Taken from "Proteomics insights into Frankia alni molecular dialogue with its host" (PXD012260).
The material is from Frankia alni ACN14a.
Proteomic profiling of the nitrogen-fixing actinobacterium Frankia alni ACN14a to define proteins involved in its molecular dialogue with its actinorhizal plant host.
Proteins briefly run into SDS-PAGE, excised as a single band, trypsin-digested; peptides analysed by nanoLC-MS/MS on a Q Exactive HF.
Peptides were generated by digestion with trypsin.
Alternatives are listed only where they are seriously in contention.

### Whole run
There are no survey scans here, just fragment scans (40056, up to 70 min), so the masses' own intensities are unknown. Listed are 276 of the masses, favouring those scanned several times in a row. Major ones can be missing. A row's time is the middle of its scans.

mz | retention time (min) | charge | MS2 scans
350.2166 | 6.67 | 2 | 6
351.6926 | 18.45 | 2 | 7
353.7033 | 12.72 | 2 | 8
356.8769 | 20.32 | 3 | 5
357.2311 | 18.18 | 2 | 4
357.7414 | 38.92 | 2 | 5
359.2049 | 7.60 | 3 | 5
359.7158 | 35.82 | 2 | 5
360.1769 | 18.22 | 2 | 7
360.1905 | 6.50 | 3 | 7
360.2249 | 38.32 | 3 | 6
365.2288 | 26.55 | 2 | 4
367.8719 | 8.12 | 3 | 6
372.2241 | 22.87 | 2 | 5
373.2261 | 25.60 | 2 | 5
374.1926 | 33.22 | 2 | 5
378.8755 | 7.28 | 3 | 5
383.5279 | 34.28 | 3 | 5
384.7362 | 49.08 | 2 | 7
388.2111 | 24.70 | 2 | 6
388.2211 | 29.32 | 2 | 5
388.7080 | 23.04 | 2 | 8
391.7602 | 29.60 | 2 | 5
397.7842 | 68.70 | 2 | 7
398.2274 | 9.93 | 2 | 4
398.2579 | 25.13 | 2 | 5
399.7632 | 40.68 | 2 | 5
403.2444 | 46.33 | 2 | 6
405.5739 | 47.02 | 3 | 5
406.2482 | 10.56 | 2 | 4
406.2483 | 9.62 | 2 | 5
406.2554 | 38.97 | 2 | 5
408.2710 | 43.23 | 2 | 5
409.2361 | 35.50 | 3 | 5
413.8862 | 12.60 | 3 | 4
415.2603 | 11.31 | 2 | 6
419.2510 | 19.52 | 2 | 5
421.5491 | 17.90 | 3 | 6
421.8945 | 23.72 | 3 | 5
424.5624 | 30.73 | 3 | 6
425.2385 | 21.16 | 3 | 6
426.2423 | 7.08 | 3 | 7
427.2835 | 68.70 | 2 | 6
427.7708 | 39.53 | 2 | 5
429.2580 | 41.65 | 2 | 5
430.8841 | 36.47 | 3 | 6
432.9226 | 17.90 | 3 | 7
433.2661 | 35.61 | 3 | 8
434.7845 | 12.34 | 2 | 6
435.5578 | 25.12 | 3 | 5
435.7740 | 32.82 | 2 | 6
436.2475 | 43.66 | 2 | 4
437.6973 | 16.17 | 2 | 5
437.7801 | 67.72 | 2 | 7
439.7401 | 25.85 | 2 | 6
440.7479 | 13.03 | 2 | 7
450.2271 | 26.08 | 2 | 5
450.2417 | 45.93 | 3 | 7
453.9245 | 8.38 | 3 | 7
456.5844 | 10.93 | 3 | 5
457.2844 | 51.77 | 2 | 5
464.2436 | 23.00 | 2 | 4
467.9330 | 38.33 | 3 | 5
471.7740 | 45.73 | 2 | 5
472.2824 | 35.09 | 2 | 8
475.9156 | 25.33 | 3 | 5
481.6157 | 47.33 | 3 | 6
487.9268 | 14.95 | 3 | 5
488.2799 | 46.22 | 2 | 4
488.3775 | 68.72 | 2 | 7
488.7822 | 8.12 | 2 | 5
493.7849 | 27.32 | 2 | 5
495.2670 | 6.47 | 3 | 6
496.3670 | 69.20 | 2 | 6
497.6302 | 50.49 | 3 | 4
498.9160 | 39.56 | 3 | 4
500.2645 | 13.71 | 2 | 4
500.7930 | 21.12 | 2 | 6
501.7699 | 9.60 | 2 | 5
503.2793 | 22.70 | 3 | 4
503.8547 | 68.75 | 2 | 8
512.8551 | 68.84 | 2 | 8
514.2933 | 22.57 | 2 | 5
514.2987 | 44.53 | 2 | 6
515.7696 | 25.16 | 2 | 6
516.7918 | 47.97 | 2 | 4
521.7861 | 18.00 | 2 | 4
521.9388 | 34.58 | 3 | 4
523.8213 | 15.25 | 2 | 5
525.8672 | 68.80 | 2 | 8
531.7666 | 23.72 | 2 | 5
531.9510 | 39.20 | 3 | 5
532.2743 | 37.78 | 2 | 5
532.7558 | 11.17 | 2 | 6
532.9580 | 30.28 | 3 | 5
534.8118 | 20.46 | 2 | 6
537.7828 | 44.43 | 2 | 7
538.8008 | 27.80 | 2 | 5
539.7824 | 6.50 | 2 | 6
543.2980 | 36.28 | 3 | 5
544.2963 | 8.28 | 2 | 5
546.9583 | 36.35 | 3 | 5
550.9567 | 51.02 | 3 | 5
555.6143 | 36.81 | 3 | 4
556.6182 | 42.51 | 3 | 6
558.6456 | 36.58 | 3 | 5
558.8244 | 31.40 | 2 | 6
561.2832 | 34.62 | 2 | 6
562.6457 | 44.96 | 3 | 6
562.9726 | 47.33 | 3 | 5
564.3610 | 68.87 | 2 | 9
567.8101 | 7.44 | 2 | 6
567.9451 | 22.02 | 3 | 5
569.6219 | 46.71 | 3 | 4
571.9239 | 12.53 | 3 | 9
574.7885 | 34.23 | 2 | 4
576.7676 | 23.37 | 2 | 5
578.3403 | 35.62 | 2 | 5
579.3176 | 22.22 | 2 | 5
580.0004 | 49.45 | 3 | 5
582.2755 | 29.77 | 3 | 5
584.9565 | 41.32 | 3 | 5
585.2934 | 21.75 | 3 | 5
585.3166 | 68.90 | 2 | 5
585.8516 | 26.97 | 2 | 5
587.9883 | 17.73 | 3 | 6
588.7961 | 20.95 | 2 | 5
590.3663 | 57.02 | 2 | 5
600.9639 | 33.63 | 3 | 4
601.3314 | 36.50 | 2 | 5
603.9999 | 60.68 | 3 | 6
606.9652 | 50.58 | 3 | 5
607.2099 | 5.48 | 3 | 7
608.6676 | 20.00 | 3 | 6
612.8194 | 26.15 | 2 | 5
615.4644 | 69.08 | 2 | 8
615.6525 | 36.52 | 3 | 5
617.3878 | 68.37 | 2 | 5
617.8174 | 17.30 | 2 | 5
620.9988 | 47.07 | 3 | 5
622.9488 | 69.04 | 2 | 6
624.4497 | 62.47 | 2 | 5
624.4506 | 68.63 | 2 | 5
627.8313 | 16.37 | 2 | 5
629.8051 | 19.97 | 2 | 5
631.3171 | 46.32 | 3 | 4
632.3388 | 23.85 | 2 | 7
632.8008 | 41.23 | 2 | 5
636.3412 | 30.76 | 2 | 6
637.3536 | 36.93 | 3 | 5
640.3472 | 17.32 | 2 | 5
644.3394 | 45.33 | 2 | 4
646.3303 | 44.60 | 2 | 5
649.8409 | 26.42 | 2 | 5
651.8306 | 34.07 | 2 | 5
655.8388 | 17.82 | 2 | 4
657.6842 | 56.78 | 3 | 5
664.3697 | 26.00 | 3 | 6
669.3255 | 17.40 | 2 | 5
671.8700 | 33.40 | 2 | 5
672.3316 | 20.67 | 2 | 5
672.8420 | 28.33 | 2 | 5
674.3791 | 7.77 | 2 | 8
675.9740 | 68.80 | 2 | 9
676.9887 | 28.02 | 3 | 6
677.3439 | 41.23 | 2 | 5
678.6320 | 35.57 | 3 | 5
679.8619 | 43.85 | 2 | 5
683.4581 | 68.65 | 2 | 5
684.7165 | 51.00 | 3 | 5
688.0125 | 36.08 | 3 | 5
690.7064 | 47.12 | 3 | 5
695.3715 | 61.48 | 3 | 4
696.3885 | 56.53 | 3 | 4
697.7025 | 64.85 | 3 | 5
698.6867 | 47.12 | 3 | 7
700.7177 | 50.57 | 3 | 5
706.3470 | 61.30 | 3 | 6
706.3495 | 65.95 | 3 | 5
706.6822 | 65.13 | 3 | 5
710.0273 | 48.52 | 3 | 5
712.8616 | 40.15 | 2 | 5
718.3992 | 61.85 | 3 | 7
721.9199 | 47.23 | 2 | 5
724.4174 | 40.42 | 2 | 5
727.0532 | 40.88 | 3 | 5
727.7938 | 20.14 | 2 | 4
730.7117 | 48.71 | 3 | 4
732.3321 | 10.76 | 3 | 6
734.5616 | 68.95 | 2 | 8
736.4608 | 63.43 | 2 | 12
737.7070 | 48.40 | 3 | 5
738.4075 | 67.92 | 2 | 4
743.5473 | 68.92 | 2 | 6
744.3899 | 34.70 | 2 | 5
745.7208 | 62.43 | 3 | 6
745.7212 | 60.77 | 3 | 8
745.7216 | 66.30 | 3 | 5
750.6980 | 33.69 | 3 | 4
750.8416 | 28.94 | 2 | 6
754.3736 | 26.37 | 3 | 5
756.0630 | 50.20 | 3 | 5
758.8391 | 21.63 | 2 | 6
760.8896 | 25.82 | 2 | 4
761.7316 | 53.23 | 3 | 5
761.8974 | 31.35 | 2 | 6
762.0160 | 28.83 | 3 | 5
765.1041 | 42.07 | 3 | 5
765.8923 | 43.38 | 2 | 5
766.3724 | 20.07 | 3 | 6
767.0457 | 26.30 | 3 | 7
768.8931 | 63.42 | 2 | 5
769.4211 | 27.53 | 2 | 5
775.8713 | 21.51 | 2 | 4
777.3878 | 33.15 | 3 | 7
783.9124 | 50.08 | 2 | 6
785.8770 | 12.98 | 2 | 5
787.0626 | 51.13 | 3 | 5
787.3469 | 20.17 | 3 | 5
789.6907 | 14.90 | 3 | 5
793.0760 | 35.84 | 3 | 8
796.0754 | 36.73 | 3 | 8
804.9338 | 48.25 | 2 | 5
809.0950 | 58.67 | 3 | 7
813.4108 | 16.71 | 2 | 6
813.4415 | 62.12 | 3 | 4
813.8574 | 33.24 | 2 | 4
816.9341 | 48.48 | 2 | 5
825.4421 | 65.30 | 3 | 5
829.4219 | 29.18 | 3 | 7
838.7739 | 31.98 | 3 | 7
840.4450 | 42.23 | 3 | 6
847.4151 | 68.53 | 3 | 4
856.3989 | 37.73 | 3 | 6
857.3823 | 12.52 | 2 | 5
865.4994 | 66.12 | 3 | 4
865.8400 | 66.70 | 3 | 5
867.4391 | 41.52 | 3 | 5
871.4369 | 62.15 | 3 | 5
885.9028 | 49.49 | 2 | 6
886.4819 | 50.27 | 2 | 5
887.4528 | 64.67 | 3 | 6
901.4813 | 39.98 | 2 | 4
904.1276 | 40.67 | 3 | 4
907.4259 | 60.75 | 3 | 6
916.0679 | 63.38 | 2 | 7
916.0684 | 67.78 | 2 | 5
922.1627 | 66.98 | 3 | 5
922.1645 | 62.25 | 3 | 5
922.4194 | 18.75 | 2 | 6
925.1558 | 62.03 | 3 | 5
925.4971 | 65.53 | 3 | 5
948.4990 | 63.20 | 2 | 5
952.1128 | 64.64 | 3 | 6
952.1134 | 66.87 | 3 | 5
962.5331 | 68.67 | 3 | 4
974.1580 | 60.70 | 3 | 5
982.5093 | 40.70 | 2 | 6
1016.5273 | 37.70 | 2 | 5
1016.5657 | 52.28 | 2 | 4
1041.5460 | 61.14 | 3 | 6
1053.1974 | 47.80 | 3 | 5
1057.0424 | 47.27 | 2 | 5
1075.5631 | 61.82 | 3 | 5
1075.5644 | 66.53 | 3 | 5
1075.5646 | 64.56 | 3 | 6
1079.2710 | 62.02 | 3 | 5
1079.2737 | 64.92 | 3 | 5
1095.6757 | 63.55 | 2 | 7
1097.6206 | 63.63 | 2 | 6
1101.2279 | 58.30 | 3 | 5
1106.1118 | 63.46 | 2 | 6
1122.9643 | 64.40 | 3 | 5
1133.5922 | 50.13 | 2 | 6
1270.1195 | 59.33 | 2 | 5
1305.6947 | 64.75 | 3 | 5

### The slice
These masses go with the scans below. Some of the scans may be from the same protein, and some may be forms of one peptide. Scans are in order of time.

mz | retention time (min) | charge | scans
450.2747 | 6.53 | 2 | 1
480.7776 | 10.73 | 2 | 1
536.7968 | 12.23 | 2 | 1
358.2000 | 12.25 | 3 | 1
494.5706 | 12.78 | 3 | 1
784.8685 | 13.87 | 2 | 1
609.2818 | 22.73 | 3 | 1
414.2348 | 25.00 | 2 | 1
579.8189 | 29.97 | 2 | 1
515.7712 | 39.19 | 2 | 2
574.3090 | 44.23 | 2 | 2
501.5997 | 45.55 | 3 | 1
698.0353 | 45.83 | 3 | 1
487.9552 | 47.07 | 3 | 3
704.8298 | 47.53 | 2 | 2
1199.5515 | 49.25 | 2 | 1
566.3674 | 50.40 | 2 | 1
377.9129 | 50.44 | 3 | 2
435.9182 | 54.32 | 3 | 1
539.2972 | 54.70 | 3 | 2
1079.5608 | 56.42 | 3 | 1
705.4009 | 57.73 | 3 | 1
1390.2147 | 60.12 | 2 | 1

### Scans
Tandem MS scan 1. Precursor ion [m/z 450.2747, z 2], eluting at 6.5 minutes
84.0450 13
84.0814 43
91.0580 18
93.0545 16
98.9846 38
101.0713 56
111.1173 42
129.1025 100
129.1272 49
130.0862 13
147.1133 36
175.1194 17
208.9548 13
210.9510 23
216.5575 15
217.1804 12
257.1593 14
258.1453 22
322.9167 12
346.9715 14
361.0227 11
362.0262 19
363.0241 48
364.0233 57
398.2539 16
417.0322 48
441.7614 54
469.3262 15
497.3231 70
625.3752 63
Sequence: RQLVQQK, 0.95
Annotation:
129.10,y1-H2O
497.32,b4
625.38,b5
101.07,Q immonium
441.76,precursor-NH3²⁺
84.08,K-NH3 immonium
147.11,y1
258.15,y2-NH3
398.25,b3
469.33,a4
257.16,y2-H2O
84.05,Q-NH3 immonium
130.09,y1-NH3

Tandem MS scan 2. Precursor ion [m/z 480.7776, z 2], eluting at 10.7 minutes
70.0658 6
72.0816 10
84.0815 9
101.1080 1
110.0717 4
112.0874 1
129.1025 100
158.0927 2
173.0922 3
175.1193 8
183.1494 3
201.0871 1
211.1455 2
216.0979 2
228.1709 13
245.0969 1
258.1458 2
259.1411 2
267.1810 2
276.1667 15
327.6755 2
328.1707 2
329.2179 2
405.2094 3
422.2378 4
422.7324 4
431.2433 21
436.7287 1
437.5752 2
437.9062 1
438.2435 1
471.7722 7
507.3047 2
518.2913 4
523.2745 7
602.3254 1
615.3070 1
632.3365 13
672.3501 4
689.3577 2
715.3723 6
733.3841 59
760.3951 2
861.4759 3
Sequence: VKTNLETR, 0.99
Annotation:
733.38,y6
431.24,y7²⁺
276.17,y2
228.17,b2
632.34,y5
72.08,V immonium
84.08,K-NH3 immonium
175.12,y1
471.77,precursor-H2O²⁺
715.37,y6-H2O
518.29,y4
422.73,y7-NH3²⁺
422.24,y7-H2O²⁺
405.21,y3
861.48,y7
216.10,internal TN
211.15,b2-NH3
329.22,b3
158.09,y1-NH3
259.14,y2-NH3
615.31,y5-NH3
112.09,R-NH3 immonium
101.11,K immonium

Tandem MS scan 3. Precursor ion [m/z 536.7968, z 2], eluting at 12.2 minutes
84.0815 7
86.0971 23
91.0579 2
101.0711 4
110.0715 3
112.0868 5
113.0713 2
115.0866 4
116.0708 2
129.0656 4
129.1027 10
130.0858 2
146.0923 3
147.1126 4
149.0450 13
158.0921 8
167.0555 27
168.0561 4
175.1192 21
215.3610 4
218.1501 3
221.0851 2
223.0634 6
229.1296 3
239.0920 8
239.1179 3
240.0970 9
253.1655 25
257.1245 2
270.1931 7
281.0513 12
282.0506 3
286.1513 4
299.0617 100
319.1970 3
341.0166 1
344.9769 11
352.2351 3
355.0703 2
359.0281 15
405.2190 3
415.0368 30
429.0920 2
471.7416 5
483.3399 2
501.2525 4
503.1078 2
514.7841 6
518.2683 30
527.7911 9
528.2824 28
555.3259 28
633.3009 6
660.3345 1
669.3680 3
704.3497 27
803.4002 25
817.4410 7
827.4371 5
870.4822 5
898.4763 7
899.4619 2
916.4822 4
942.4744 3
Sequence: LRVADNTGAR, 0.99
Annotation:
518.27,y5
528.28,precursor-NH3²⁺
555.33,b5
803.40,y8
253.17,b2-NH3
86.10,L/I immonium
175.12,y1
527.79,precursor-H2O²⁺
158.09,y1-NH3
270.19,b2
898.48,b9
633.30,y6
471.74,y9-NH3²⁺
827.44,b8
870.48,a9
112.09,R-NH3 immonium
286.15,y3-NH3
229.13,y2-NH3
669.37,b6
942.47,y9-NH3
352.24,b3-NH3
405.22,b8-H2O²⁺

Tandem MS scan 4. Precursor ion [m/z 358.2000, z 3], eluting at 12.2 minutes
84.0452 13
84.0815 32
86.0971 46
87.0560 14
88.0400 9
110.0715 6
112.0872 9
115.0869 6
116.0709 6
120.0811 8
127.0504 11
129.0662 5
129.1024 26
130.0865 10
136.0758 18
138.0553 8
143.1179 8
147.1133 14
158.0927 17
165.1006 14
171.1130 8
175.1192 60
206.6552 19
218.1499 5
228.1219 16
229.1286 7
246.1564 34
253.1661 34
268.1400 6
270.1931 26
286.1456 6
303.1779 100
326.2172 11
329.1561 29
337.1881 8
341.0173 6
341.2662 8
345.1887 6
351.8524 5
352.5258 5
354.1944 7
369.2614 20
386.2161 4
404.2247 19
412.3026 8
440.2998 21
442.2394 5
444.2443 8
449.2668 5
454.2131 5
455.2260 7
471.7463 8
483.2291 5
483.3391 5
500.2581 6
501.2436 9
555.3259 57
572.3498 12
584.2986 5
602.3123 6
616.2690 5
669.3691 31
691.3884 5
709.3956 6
Same neutral mass as scan 3, at another charge and at about the same time. The peaks in common include that scan's b2, b5, b6 and y1.
Sequence: LRVADNTGAR, 0.99
Annotation:
303.18,y3
175.12,y1
555.33,b5
86.10,L/I immonium
246.16,y2
253.17,b2-NH3
669.37,b6
270.19,b2
440.30,b4
369.26,b3
404.22,y4
158.09,y1-NH3
87.06,N immonium
501.24,y5-NH3
88.04,D immonium
112.09,R-NH3 immonium
341.27,a3
412.30,a4
471.75,y9-NH3²⁺
171.11,internal VA
143.12,internal VA-CO
229.13,y2-NH3
500.26,y5-H2O
352.53,precursor-NH3³⁺
616.27,y6-NH3
442.24,internal RVAD
129.07,internal GA
386.22,y4-H2O

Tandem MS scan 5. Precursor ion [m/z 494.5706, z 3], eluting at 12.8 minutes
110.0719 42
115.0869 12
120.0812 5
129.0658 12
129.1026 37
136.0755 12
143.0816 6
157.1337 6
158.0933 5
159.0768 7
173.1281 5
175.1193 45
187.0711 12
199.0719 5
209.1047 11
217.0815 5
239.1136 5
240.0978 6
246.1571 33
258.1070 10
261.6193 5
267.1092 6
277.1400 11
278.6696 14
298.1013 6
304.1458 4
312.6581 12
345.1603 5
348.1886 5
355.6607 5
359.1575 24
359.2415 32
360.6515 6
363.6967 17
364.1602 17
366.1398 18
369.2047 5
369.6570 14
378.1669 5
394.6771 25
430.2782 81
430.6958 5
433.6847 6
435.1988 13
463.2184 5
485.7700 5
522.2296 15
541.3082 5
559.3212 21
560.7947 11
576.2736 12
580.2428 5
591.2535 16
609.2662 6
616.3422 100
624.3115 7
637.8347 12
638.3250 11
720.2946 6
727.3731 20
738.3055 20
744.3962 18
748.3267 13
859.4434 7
Sequence: PEHASSEQGEALAR, 0.99
Annotation:
616.34,y6
430.28,y4
175.12,y1
110.07,H immonium
246.16,y2
359.24,y3
559.32,y5
727.37,y7-NH3
738.31,b7
744.40,y7
363.70,y7-H2O²⁺
364.16,b3
591.25,b6-H2O
522.23,b5
369.66,b7²⁺
435.20,b4
187.07,internal GE
209.10,internal HA
258.11,internal EQ
159.08,internal AS
433.68,b8²⁺
609.27,b6
360.65,b7-H2O²⁺
267.11,internal EH
720.29,b7-H2O
240.10,internal EQ-H2O
261.62,b5²⁺
158.09,y1-NH3
199.07,internal SE-H2O
217.08,internal SE
239.11,internal EH-CO
541.31,y5-H2O

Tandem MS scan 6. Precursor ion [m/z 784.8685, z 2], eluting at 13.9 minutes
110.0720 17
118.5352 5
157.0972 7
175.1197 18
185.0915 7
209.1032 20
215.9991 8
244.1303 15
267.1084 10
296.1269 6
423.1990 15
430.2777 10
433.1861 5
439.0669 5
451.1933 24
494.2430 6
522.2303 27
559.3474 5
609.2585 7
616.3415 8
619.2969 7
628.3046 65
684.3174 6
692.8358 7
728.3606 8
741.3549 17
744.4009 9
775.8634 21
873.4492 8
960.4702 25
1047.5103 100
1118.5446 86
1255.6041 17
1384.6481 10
Against scan 5, the neutral mass is about 87.03 Da heavier. The peaks in common include scan 5's y1, y4, y6 and y7. Moved by the same mass: scan 5's b3 to 451.19 (b4 here), b4 to 522.23 (b5 here), b5 to 609.26 (b6 here).
Sequence: SPEHASSEQGEALAR, 0.99
Annotation:
1047.51,y10
1118.54,y11
628.30,y12²⁺
522.23,b5
960.47,y9
451.19,b4
775.86,precursor-H2O²⁺
209.10,internal HA
175.12,y1
741.35,y14²⁺
110.07,H immonium
1255.60,y12
423.20,a4
267.11,internal EH
1384.65,y13
430.28,y4
744.40,y7
873.45,y8
616.34,y6
609.26,b6
619.30,y12-H2O²⁺
157.10,a2
185.09,b2
692.84,y13²⁺
684.32,y13-NH3²⁺
296.13,b3-H2O
433.19,b4-H2O

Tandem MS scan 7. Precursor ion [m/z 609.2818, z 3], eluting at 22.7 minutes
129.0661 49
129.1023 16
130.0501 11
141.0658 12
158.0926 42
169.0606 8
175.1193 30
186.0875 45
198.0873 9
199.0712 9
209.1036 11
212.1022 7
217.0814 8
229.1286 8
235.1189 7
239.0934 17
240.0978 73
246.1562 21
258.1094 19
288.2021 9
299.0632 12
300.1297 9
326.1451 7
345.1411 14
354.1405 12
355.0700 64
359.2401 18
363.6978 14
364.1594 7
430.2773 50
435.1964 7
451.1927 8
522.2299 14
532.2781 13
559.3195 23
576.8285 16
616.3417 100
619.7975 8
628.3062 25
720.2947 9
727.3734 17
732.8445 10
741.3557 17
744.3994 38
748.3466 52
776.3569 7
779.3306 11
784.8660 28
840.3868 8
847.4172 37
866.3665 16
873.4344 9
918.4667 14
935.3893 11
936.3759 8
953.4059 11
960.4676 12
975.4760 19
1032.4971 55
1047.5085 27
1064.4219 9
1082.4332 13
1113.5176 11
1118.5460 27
Compared with scan 6, the neutral mass is about 257.10 Da heavier. Recurring here: that scan's y6, y7, y8, y9, y10, y11, y12²⁺ and y14²⁺. Shifted by that mass: that scan's b5 to 779.33 (b7 here), b6 to 866.37 (b8 here).
Sequence: [+42.0106]-SQSPEHASSEQGEALAR, 0.99
Annotation:
616.34,y6
240.10,b2-H2O
430.28,y4
158.09,y1-NH3
744.40,y7
175.12,y1
784.87,y15²⁺
1047.51,y10
1118.55,y11
628.31,y12²⁺
559.32,y5
246.16,y2
258.11,b2
359.24,y3
741.36,y14²⁺
727.37,y7-NH3
866.37,b8
522.23,internal PEHAS
345.14,b3
363.70,y7-H2O²⁺
1082.43,b10
960.47,y9
935.39,b9-H2O
209.10,internal HA
779.33,b7
953.41,b9
130.05,b1
732.84,y14-NH3²⁺
873.43,y8
199.07,internal SE-H2O
1064.42,b10-H2O
840.39,y16-NH3²⁺
229.13,y2-NH3
217.08,internal SE
619.80,y12-NH3²⁺
936.38,b9-NH3
451.19,internal SPEH
776.36,y15-NH3²⁺
364.16,internal PEH
435.20,internal PEHA
Probable second peptide in the scan: NAGGAVTDDEIR [z=2] - b2 186.09, y2 288.20, b4 300.13, y6 748.35, y7 847.42, y9 975.48, y10 1032.50

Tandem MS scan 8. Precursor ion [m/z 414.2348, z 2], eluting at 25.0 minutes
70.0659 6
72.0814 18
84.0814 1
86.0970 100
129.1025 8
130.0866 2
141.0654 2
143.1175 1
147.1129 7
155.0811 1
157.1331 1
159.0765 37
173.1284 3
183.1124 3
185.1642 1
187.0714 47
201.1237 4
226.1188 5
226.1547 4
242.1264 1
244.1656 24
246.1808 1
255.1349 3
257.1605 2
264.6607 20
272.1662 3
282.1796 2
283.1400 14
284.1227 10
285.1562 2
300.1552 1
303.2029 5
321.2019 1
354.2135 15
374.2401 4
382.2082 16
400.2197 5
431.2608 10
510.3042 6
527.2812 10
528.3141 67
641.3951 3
Sequence: DALPGAGVK, 0.99
Annotation:
86.10,L/I immonium
528.31,y6
187.07,b2
159.08,a2
264.66,y6²⁺
72.08,V immonium
382.21,internal PGAGV
283.14,internal PGAG
431.26,y5
129.10,y1-H2O
147.11,y1
70.07,P immonium
303.20,y3
226.12,internal PGA
374.24,y4
641.40,y7
285.16,internal GAGV
282.18,internal ALP
130.09,y1-NH3
84.08,K-NH3 immonium
300.16,b3
155.08,internal PG
246.18,y2
321.20,y7²⁺

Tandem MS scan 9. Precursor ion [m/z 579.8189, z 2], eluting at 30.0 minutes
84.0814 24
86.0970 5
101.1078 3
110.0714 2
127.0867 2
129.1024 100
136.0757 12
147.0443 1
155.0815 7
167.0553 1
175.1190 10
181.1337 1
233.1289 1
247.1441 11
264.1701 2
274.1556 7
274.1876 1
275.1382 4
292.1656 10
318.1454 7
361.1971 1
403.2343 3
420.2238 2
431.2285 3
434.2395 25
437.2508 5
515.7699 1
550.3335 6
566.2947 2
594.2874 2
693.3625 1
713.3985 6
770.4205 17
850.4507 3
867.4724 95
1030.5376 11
Sequence: KYPGYIYVR, 0.99
Annotation:
867.47,y7
434.24,y7²⁺
84.08,K-NH3 immonium
770.42,y6
136.08,Y immonium
1030.54,y8
292.17,b2
175.12,y1
155.08,internal PG
318.15,internal YPG
274.16,b2-H2O
550.33,y4
713.40,y5
437.25,y3
86.10,L/I immonium
275.14,b2-NH3
101.11,a1
850.45,y7-NH3
431.23,internal PGYI
127.09,internal PG-CO
420.22,y3-NH3
264.17,a2
515.77,y8²⁺
693.36,internal PGYIYV
274.19,y2

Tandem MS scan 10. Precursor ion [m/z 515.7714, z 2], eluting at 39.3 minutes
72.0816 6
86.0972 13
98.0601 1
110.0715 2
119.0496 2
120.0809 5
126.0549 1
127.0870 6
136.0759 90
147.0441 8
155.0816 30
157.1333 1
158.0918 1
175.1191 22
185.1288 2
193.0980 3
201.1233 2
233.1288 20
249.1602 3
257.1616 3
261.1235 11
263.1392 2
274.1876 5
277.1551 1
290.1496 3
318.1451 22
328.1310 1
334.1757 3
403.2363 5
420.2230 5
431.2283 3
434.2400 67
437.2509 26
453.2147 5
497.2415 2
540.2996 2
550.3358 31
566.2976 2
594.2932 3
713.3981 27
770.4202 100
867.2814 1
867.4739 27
Against scan 9, the neutral mass is about 128.10 Da lighter. Recurring here: that scan's y1, y2, y3, y4, y5, y6, y7 and y7²⁺.
Sequence: YPGYIYVR, 0.99
Annotation:
770.42,y6
136.08,Y immonium
434.24,y7²⁺
550.34,y4
155.08,internal PG
867.47,y7
713.40,y5
437.25,y3
318.15,b3
175.12,y1
233.13,a2
86.10,L/I immonium
261.12,b2
72.08,V immonium
127.09,internal PG-CO
274.19,y2
420.22,y3-NH3
334.18,internal GYI
431.23,internal PGYI
249.16,internal YI-CO
594.29,b5
257.16,y2-NH3
290.15,a3
566.30,a5
263.14,internal YV
497.24,internal GYIY
158.09,y1-NH3
277.16,internal YI

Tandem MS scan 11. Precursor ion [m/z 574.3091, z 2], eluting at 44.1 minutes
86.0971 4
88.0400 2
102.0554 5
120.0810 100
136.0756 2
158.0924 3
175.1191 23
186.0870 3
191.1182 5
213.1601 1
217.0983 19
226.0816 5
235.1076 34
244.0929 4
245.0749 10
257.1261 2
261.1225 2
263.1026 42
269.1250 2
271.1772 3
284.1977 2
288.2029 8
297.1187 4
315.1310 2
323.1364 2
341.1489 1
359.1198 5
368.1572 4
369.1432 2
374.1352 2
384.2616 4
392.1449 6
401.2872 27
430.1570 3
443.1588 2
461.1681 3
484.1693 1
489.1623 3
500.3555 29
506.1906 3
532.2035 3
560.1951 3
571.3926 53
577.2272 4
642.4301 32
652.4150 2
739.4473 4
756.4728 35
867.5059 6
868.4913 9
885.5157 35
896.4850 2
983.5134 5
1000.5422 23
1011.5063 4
Sequence: FDENAAVLIR, 0.99
Annotation:
120.08,F immonium
571.39,y5
263.10,b2
756.47,y7
885.52,y8
235.11,a2
642.43,y6
500.36,y4
401.29,y3
175.12,y1
1000.54,y9
245.07,internal DE
868.49,y8-NH3
288.20,y2
392.14,b3
867.51,y8-H2O
359.12,internal DEN
102.06,E immonium
983.51,y9-NH3
226.08,internal EN-H2O
244.09,internal EN
739.45,y7-NH3
384.26,y3-NH3
86.10,L/I immonium
577.23,b5
297.12,internal ENA-H2O
271.18,y2-NH3
489.16,b4-NH3
186.09,internal NA
430.16,internal DENA
560.20,b5-NH3
506.19,b4
158.09,y1-NH3
374.14,b3-H2O
315.13,internal ENA
257.13,internal NAA
284.20,internal AVL
88.04,D immonium
213.16,internal VL

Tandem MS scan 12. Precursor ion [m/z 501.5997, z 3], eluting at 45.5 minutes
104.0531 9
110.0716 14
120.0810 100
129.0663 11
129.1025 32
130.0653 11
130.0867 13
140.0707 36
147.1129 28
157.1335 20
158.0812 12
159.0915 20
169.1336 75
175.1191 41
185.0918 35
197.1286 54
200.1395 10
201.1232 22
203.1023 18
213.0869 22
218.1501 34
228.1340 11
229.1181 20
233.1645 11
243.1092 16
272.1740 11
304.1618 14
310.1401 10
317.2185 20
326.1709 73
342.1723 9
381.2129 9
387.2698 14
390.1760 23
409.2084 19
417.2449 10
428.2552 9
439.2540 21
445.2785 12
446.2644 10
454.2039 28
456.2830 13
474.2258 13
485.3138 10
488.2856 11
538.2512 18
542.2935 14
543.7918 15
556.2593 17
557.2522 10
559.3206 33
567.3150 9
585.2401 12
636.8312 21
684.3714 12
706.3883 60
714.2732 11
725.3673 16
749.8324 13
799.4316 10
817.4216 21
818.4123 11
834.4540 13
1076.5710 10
Sequence: ETPVELQFNQVAK, 0.99
Annotation:
120.08,F immonium
326.17,internal PVE
706.39,y6
218.15,y2
559.32,y5
129.10,y1-H2O
147.11,y1
390.18,internal QFN
201.12,y2-NH3
213.09,b2-H2O
817.42,y7-NH3
439.25,internal PVEL
317.22,y3
409.21,b4-H2O
538.25,b5-H2O
203.10,a2
556.26,b5
542.29,y5-NH3
130.09,y1-NH3
834.45,y7
445.28,y4
310.14,b3-H2O
200.14,y2-H2O
1076.57,y9
567.32,internal PVELQ
428.26,y4-NH3

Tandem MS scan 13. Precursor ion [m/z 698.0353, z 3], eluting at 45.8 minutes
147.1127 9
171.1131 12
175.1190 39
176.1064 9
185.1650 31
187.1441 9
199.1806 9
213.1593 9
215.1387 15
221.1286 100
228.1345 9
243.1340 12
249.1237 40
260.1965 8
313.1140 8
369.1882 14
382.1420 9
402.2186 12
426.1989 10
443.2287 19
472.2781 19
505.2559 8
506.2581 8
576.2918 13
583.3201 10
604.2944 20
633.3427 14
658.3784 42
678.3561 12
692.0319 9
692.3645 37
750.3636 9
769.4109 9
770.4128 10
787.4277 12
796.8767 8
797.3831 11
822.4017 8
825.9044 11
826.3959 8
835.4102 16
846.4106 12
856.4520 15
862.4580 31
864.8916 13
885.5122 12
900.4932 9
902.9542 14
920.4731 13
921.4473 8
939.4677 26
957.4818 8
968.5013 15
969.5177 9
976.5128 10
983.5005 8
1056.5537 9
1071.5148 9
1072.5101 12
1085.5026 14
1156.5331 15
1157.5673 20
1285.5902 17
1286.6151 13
Sequence: RPDGSYIRFDENAAVLIR, 0.90
Annotation:
175.12,y1
692.36,precursor-NH3³⁺
862.46,y15²⁺
604.29,b10²⁺
968.50,y17²⁺
902.95,b16²⁺
369.19,b3
885.51,y8
846.41,b15²⁺
797.38,b14²⁺ M+1
692.03,precursor-H2O³⁺
796.88,b14²⁺

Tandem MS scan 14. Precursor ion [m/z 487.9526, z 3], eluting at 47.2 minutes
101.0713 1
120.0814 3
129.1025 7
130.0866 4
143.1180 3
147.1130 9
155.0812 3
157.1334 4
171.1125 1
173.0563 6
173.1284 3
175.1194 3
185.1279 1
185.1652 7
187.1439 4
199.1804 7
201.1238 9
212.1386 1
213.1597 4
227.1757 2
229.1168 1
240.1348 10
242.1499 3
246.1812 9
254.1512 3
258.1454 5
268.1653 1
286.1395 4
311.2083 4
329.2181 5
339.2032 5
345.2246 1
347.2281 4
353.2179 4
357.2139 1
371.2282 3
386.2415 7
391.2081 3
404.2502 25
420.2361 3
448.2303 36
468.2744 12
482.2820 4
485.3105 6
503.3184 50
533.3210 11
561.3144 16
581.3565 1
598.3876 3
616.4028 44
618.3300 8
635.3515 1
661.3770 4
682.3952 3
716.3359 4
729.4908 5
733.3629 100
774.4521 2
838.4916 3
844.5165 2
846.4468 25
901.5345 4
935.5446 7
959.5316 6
Sequence: RYAGIGDIIVGTVK, 0.99
Annotation:
733.36,b7
503.32,y5
616.40,y6
448.23,b4
846.45,b8
404.25,y4
561.31,b5
533.32,a5
240.13,internal VGT-H2O
201.12,internal TV
246.18,y2
147.11,y1
618.33,b6
386.24,y4-H2O
129.10,y1-H2O
199.18,internal II-CO
185.17,internal IV-CO
173.06,internal GD
959.53,b9
485.31,y5-H2O
258.15,internal VGT
329.22,y3-H2O
729.49,y7
130.09,y1-NH3
716.34,b7-NH3
901.53,y9
482.28,precursor-NH3³⁺
213.16,internal IV
286.14,internal IGD
347.23,y3
173.13,internal TV-CO
598.39,y6-H2O
391.21,b3
371.23,internal IVGT
143.12,internal GI-CO
420.24,a4
844.52,y8
227.18,internal II
357.21,internal VGTV
229.12,internal DI
171.11,internal GI
Probable second peptide in the scan: AGIATLPGVTVHLGR [z=3] - y1 175.12, b3 242.15, y3 345.22, y6 682.40, y8 838.49, y9 935.54

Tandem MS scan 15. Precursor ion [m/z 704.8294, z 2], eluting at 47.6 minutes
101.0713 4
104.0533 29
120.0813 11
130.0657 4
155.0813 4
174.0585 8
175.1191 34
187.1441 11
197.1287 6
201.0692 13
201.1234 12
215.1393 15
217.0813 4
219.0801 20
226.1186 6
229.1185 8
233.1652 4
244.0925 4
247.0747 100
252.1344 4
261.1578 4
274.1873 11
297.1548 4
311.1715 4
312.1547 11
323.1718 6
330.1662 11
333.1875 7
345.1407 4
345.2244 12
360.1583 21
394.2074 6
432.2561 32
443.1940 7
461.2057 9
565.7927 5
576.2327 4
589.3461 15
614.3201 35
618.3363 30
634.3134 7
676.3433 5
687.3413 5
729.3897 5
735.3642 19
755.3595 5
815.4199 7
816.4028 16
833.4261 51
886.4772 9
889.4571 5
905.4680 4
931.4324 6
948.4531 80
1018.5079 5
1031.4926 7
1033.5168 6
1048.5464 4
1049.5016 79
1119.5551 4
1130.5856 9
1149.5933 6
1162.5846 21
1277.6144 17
Sequence: MDLTDQSWSAVR, 0.99
Annotation:
247.07,b2
948.45,y8
1049.50,y9
833.43,y7
175.12,y1
432.26,y4
618.34,y5
104.05,M immonium
360.16,b3
1162.58,y10
219.08,a2
1277.61,y11
816.40,y7-NH3
215.14,internal LT
345.22,y3
201.12,internal DL-CO
187.14,internal LT-CO
274.19,y2
330.17,internal DLT
312.15,internal DLT-H2O
461.21,b4
229.12,internal DL
443.19,b4-H2O
1031.49,y9-H2O
815.42,y7-H2O
931.43,y8-NH3
197.13,internal LT-H2O
244.09,internal DQ
101.07,Q immonium
217.08,internal TD
345.14,internal TDQ
576.23,b5
Probable second peptide in the scan: ATLDEATAIPPGAAVTSVDASR [z=3] - y3 333.19, y6 634.31, y7 735.36, y9 905.47, y12 1130.59

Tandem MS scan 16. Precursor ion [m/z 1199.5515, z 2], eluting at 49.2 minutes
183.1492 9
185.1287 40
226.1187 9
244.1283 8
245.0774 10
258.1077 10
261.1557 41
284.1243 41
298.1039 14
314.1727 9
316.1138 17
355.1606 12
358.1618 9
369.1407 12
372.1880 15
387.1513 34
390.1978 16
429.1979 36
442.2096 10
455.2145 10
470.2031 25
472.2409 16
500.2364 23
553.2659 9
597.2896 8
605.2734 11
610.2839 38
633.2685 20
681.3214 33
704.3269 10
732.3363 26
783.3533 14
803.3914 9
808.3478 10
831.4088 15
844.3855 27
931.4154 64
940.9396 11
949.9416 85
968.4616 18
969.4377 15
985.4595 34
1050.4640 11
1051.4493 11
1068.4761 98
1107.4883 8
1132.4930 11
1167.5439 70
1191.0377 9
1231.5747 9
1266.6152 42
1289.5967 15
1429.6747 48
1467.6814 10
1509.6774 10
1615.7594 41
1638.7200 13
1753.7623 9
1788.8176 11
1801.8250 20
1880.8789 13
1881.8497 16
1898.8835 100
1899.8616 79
Sequence: AIEDAPGEWYVVHSYAGYENK, 0.99
Annotation:
1898.88,y16
1068.48,y9
949.94,y16²⁺
1167.54,y10
931.42,y8
1429.67,y12
1266.62,y11
1615.76,y13
284.12,internal DAP
261.16,y2
185.13,b2
610.28,y5
429.20,b4
985.46,y17²⁺
681.32,y6
844.39,y7
732.34,internal PGEWYV
470.20,internal PGEW
500.24,b5
1801.83,y15
633.27,internal PGEWY
316.11,internal EDA
472.24,a5
390.20,y3
1881.85,y16-NH3
372.19,y3-H2O
969.44,b9
783.35,b8
298.10,internal EDA-H2O
1880.88,y16-H2O
355.16,internal APGE
1132.49,b10
1051.45,y9-NH3
1050.46,y9-H2O
940.94,y16-H2O²⁺
1788.82,b16
245.08,internal ED
1467.68,b13
1191.04,precursor-NH3²⁺
1231.57,b11
553.27,y4
226.12,internal APG
314.17,b3
358.16,internal IED
244.13,y2-NH3
1107.49,y19²⁺
597.29,b6

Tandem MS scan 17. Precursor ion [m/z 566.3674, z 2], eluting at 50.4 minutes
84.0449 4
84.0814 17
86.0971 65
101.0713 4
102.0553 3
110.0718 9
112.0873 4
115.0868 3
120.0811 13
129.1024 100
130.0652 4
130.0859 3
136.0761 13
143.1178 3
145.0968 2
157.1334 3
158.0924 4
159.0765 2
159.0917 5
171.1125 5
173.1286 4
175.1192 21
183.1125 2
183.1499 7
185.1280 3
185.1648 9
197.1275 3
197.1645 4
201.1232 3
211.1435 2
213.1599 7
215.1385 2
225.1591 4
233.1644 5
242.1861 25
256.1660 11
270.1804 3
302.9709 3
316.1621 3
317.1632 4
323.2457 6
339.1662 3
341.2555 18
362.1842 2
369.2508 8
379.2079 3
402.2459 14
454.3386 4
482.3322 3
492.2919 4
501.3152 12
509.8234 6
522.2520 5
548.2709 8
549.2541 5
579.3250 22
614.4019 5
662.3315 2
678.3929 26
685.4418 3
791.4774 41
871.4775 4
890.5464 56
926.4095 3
Sequence: LKVLVSIFGR, 0.99
Annotation:
86.10,L/I immonium
890.55,y8
791.48,y7
678.39,y6
242.19,b2
579.33,y5
175.12,y1
341.26,b3
84.08,K-NH3 immonium
120.08,F immonium
501.32,y9-NH3²⁺
185.16,internal VL-CO
213.16,internal VL
509.82,y9²⁺
323.25,b3-H2O
454.34,b4
158.09,y1-NH3
492.29,y4
112.09,R-NH3 immonium
225.16,b2-NH3
173.13,internal SI-CO
201.12,internal SI
379.21,y3
183.11,internal SI-H2O
362.18,y3-NH3

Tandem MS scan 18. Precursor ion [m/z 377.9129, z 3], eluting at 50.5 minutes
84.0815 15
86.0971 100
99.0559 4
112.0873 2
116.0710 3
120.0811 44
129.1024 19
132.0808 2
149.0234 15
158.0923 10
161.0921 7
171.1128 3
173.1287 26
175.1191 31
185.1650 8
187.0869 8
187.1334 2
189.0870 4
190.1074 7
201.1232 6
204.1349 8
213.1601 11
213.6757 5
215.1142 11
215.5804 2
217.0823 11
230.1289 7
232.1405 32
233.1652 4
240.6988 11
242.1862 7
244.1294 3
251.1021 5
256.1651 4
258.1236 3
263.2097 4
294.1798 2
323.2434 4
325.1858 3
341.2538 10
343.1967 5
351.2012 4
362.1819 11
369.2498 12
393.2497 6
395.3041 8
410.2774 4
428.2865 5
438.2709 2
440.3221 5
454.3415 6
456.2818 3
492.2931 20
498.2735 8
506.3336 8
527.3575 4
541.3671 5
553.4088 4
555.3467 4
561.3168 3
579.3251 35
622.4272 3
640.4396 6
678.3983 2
The same neutral mass as scan 17, at another charge and at about the same time. The peaks in common include that scan's b2, b3, b4, y1, y4, y5 and y6.
Sequence: LKVLVSIFGR, 0.99
Annotation:
86.10,L/I immonium
120.08,F immonium
579.33,y5
232.14,y2
175.12,y1
173.13,internal SI-CO
492.29,y4
84.08,K-NH3 immonium
362.18,y3-NH3
215.11,y2-NH3
213.16,internal VL
341.25,b3
158.09,y1-NH3
185.17,internal VL-CO
242.19,b2
190.11,y3²⁺
454.34,b4
201.12,internal SI
640.44,b6
440.32,internal KVLV
553.41,b5
323.24,b3-H2O
561.32,y5-H2O
622.43,b6-H2O
678.40,y6
112.09,R-NH3 immonium

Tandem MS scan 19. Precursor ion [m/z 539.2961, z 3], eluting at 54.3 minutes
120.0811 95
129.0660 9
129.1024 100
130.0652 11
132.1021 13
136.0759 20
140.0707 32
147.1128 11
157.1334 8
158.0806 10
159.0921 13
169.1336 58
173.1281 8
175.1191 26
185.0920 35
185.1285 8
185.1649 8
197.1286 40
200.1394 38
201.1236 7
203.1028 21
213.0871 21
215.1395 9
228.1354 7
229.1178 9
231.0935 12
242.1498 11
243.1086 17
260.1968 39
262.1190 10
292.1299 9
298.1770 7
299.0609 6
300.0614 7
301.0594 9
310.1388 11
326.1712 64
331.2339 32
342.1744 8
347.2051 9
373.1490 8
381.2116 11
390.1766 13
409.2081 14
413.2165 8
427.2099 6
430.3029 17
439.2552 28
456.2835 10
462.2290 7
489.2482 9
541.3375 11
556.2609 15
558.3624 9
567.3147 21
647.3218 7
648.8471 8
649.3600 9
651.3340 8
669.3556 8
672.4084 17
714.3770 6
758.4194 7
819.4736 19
Compared with scan 12, this peptide measures about 113.09 Da heavier. Shared peaks include scan 12's b5. Moved by the same mass: scan 12's y1 to 260.20 (y2 here), y2 to 331.23 (y3 here), y3 to 430.30 (y4 here), y4 to 558.36 (y5 here), y5 to 672.41 (y6 here).
Sequence: ETPVELQFNQVAKI, 0.99
Annotation:
120.08,F immonium
326.17,internal PVE
260.20,y2
331.23,y3
439.26,internal PVEL
567.31,internal PVELQ
203.10,a2
213.09,b2-H2O
819.47,y7
430.30,y4
672.41,y6
556.26,b5
409.21,b4-H2O
390.18,internal QFN
132.10,y1
541.34,y5-NH3
310.14,b3-H2O
558.36,y5
489.25,internal FNQV
651.33,b6-H2O
413.22,internal NQVA
298.18,internal TPV

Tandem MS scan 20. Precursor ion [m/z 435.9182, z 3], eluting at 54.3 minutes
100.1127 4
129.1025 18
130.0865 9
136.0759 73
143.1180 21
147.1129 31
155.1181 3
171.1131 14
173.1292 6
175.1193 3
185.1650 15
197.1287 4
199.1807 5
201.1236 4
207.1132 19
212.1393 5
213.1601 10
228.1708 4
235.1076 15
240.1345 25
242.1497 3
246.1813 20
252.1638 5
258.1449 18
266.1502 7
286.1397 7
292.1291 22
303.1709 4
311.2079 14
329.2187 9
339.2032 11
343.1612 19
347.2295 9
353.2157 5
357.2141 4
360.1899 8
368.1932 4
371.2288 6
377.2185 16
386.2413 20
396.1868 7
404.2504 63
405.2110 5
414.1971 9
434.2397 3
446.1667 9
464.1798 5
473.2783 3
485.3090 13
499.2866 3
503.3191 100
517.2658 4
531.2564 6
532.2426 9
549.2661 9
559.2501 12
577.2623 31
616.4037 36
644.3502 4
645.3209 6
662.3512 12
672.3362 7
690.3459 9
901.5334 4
Compared with scan 14, the neutral mass is about 156.10 Da lighter. Recurring here: scan 14's y1, y2, y3, y4, y5, y6 and y9. Moved by the same mass: that scan's b3 to 235.11 (b2 here), b4 to 292.13 (b3 here), b5 to 405.21 (b4 here), b7 to 577.26 (b6 here), b8 to 690.35 (b7 here).
Sequence: YAGIGDIIVGTVK, 0.99
Annotation:
503.32,y5
136.08,Y immonium
404.25,y4
616.40,y6
577.26,b6
147.11,y1
240.13,internal VGT-H2O
292.13,b3
143.12,internal GI-CO
246.18,y2
386.24,y4-H2O
207.11,a2
343.16,internal GIGD
129.10,y1-H2O
258.14,internal VGT
377.22,a4
235.11,b2
185.17,internal IV-CO
171.11,internal GI
485.31,y5-H2O
662.35,a7
559.25,b6-H2O
213.16,internal IV
329.22,y3-H2O
130.09,y1-NH3
347.23,y3
549.27,a6
690.35,b7
672.34,b7-H2O
286.14,internal IGD
173.13,internal TV-CO
371.23,internal IVGT
405.21,b4
252.16,y5²⁺
901.53,y9
201.12,internal TV
357.21,internal VGTV
228.17,y2-H2O
242.15,internal AGI

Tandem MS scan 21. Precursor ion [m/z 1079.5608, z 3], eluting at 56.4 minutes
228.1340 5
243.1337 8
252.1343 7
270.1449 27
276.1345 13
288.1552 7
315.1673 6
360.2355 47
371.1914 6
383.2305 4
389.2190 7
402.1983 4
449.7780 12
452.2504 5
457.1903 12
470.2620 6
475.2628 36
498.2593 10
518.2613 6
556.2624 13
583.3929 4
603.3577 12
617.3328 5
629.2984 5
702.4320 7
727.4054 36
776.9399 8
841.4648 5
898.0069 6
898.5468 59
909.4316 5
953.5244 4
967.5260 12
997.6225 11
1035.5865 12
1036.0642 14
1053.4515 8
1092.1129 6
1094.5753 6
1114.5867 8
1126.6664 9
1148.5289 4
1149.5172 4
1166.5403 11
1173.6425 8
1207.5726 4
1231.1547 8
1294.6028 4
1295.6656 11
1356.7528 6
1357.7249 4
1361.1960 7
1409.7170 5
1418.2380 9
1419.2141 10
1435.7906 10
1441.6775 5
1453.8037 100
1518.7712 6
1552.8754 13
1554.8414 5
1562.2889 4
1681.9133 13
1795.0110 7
Sequence: ISSLNMEDYIFQIEVPTEEVPVVKN[+0.9840]GKR isolated at M+1, 0.85
Annotation:
1453.80,y13
898.55,y8
360.24,y3
475.26,y4
727.41,y13²⁺
270.14,b3-H2O
556.26,internal PTEEV
1681.91,y15
276.13,internal FQ
1552.88,y14
449.78,y8²⁺
457.19,internal PTEE
603.36,y5
1166.54,b10
1295.67,y22²⁺
997.62,y9
498.26,b5-NH3
1435.79,y13-H2O
1126.67,y10
776.94,y14²⁺
243.13,internal IE
1053.45,b9
1173.64,y20²⁺
1231.15,y21²⁺
389.22,internal IFQ
702.43,y6
288.16,b3
1361.20,y23²⁺
1795.01,y16
470.26,internal QIEV
1092.11,y19²⁺
518.26,internal FQIE
371.19,internal QIE
898.01,y16²⁺
1356.75,y12
315.17,internal SLN
228.13,internal LN
841.46,y15²⁺
629.30,b6-NH3
1409.72,y24-NH3²⁺
1441.68,b12
383.23,b4-H2O
402.20,internal SSLN
1148.53,b10-H2O
953.52,y17-NH3²⁺
1149.52,b10-NH3

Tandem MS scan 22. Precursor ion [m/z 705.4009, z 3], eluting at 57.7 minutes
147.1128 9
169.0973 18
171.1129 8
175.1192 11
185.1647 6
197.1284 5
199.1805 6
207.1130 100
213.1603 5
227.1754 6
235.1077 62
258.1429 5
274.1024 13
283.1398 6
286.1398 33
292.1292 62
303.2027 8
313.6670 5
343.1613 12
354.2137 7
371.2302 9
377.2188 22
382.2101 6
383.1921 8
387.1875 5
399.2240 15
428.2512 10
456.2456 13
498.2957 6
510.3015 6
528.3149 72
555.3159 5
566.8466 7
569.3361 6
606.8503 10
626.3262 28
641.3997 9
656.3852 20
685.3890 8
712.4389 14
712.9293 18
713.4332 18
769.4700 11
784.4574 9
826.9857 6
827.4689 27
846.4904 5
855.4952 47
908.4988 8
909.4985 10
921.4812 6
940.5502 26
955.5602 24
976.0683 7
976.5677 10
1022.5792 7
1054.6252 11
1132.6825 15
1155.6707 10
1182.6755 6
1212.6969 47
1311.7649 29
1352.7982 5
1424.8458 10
Compared with scan 20, the neutral mass is about 808.45 Da heavier. Shared peaks include that scan's b2, b3 and y1. Moved by the same mass, divided by the ion's charge: scan 20's y2 to 1054.63 (y11 here), y3 to 1155.67 (y12 here), y4 to 1212.70 (y13 here), y5 to 1311.76 (y14 here), y5²⁺ to 656.39 (y14²⁺ here).
Sequence: YAGIGDIIVGTVKDALPGAGVK, 0.99
Annotation:
207.11,a2
528.31,y6
235.11,b2
292.13,b3
1212.70,y13
855.50,y18²⁺
286.14,internal IGD
1311.76,y14
827.47,y9
940.55,y20²⁺
955.56,y10
656.39,y14²⁺
713.43,y15²⁺ M+1
712.93,y15²⁺
399.22,internal IGDI
712.44,y8
343.16,internal GIGD
769.47,y16²⁺
1054.63,y11
976.57,y21²⁺ M+1
428.25,internal KDAL
1155.67,y12
606.85,y13²⁺
1424.85,y15
371.23,internal IVGT
147.11,y1
641.40,y7
171.11,internal GI
303.20,y3
976.07,y21²⁺
199.18,internal II-CO
283.14,internal PGAG
185.16,internal IV-CO
826.99,y17²⁺
382.21,internal PGAGV
227.18,internal II
569.34,y12-H2O²⁺
213.16,internal IV
846.49,y18-H2O²⁺
258.14,internal VGT

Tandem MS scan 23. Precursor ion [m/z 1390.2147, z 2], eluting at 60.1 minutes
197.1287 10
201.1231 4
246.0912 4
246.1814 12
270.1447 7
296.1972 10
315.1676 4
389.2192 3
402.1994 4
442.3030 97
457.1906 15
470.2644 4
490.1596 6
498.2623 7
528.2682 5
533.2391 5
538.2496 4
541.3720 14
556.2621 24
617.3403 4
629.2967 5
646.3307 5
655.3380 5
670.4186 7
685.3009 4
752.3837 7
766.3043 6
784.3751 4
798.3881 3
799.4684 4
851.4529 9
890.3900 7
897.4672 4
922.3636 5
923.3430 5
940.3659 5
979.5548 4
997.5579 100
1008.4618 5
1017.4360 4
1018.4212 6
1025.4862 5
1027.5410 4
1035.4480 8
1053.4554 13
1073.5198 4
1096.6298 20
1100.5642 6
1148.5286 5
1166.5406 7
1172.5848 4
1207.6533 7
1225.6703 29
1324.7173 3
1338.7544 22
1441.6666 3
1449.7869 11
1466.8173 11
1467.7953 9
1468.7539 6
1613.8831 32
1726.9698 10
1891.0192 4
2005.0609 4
Sequence: ISSLNMEDYIFQIEVPTEEVPVVK, 0.99
Annotation:
997.56,y9
442.30,y4
1613.88,y14
1225.67,y11
556.26,internal PTEEV
1338.75,y12
1096.63,y10
457.19,internal PTEE
541.37,y5
1053.46,b9
246.18,y2
1466.82,y13
1449.79,y13-NH3
1726.97,y15
197.13,internal VP
296.20,internal VPV
1035.45,b9-H2O
498.26,b5-NH3
270.14,b3-H2O
890.39,b8
1207.65,y11-H2O
1166.54,b10
670.42,y6
490.16,internal NMED
629.30,b6-NH3
646.33,b6
1148.53,b10-H2O
402.20,internal SSLN
470.26,internal QIEV
201.12,b2
246.09,internal NM
315.17,internal SLN
979.55,y9-H2O
799.47,y7
2005.06,y17
1441.67,b12
389.22,internal IFQ

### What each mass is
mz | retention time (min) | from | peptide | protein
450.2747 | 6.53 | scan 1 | RQLVQQK | nusG
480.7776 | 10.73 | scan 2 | VKTNLETR | nusG
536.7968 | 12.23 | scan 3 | LRVADNTGAR | rplN
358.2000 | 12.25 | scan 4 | LRVADNTGAR | rplN
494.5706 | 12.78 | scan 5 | PEHASSEQGEALAR | nusG
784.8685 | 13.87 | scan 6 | SPEHASSEQGEALAR | nusG
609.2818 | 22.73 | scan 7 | [+42.0106]-SQSPEHASSEQGEALAR | nusG
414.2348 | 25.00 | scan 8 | DALPGAGVK | rplN
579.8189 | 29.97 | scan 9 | KYPGYIYVR | nusG
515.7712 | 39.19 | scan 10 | YPGYIYVR | nusG
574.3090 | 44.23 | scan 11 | FDENAAVLIR | rplN
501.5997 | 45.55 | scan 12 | ETPVELQFNQVAK | nusG
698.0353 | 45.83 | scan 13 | RPDGSYIRFDENAAVLIR | rplN
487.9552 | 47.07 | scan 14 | RYAGIGDIIVGTVK | rplN
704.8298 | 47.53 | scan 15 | MDLTDQSWSAVR | nusG
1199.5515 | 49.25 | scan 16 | AIEDAPGEWYVVHSYAGYENK | nusG
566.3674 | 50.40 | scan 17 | LKVLVSIFGR | nusG
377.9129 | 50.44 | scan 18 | LKVLVSIFGR | nusG
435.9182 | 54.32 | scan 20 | YAGIGDIIVGTVK | rplN
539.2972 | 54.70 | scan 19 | ETPVELQFNQVAKI | nusG
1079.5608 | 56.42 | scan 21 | ISSLNMEDYIFQIEVPTEEVPVVKN[+0.9840]GKR isolated at M+1 | nusG
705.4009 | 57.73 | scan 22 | YAGIGDIIVGTVKDALPGAGVK | rplN
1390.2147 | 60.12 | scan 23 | ISSLNMEDYIFQIEVPTEEVPVVK | nusG

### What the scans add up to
- Scans 1, 2, 5, 6, 7, 9, 10, 12, 15, 16, 17, 18, 19, 21 and 23: 14 peptides of Transcription termination/antitermination protein NusG (nusG, Q0RRT7). These scans cover residues 2-18, 110-193 and 268-291 of its 291 residues.
- Scans 3, 4, 8, 11, 13, 14, 20 and 22: 7 peptides of Large ribosomal subunit protein uL14 (rplN, Q0RRR1). These scans cover residues 8-17, 31-53 and 71-88 of its 122 residues.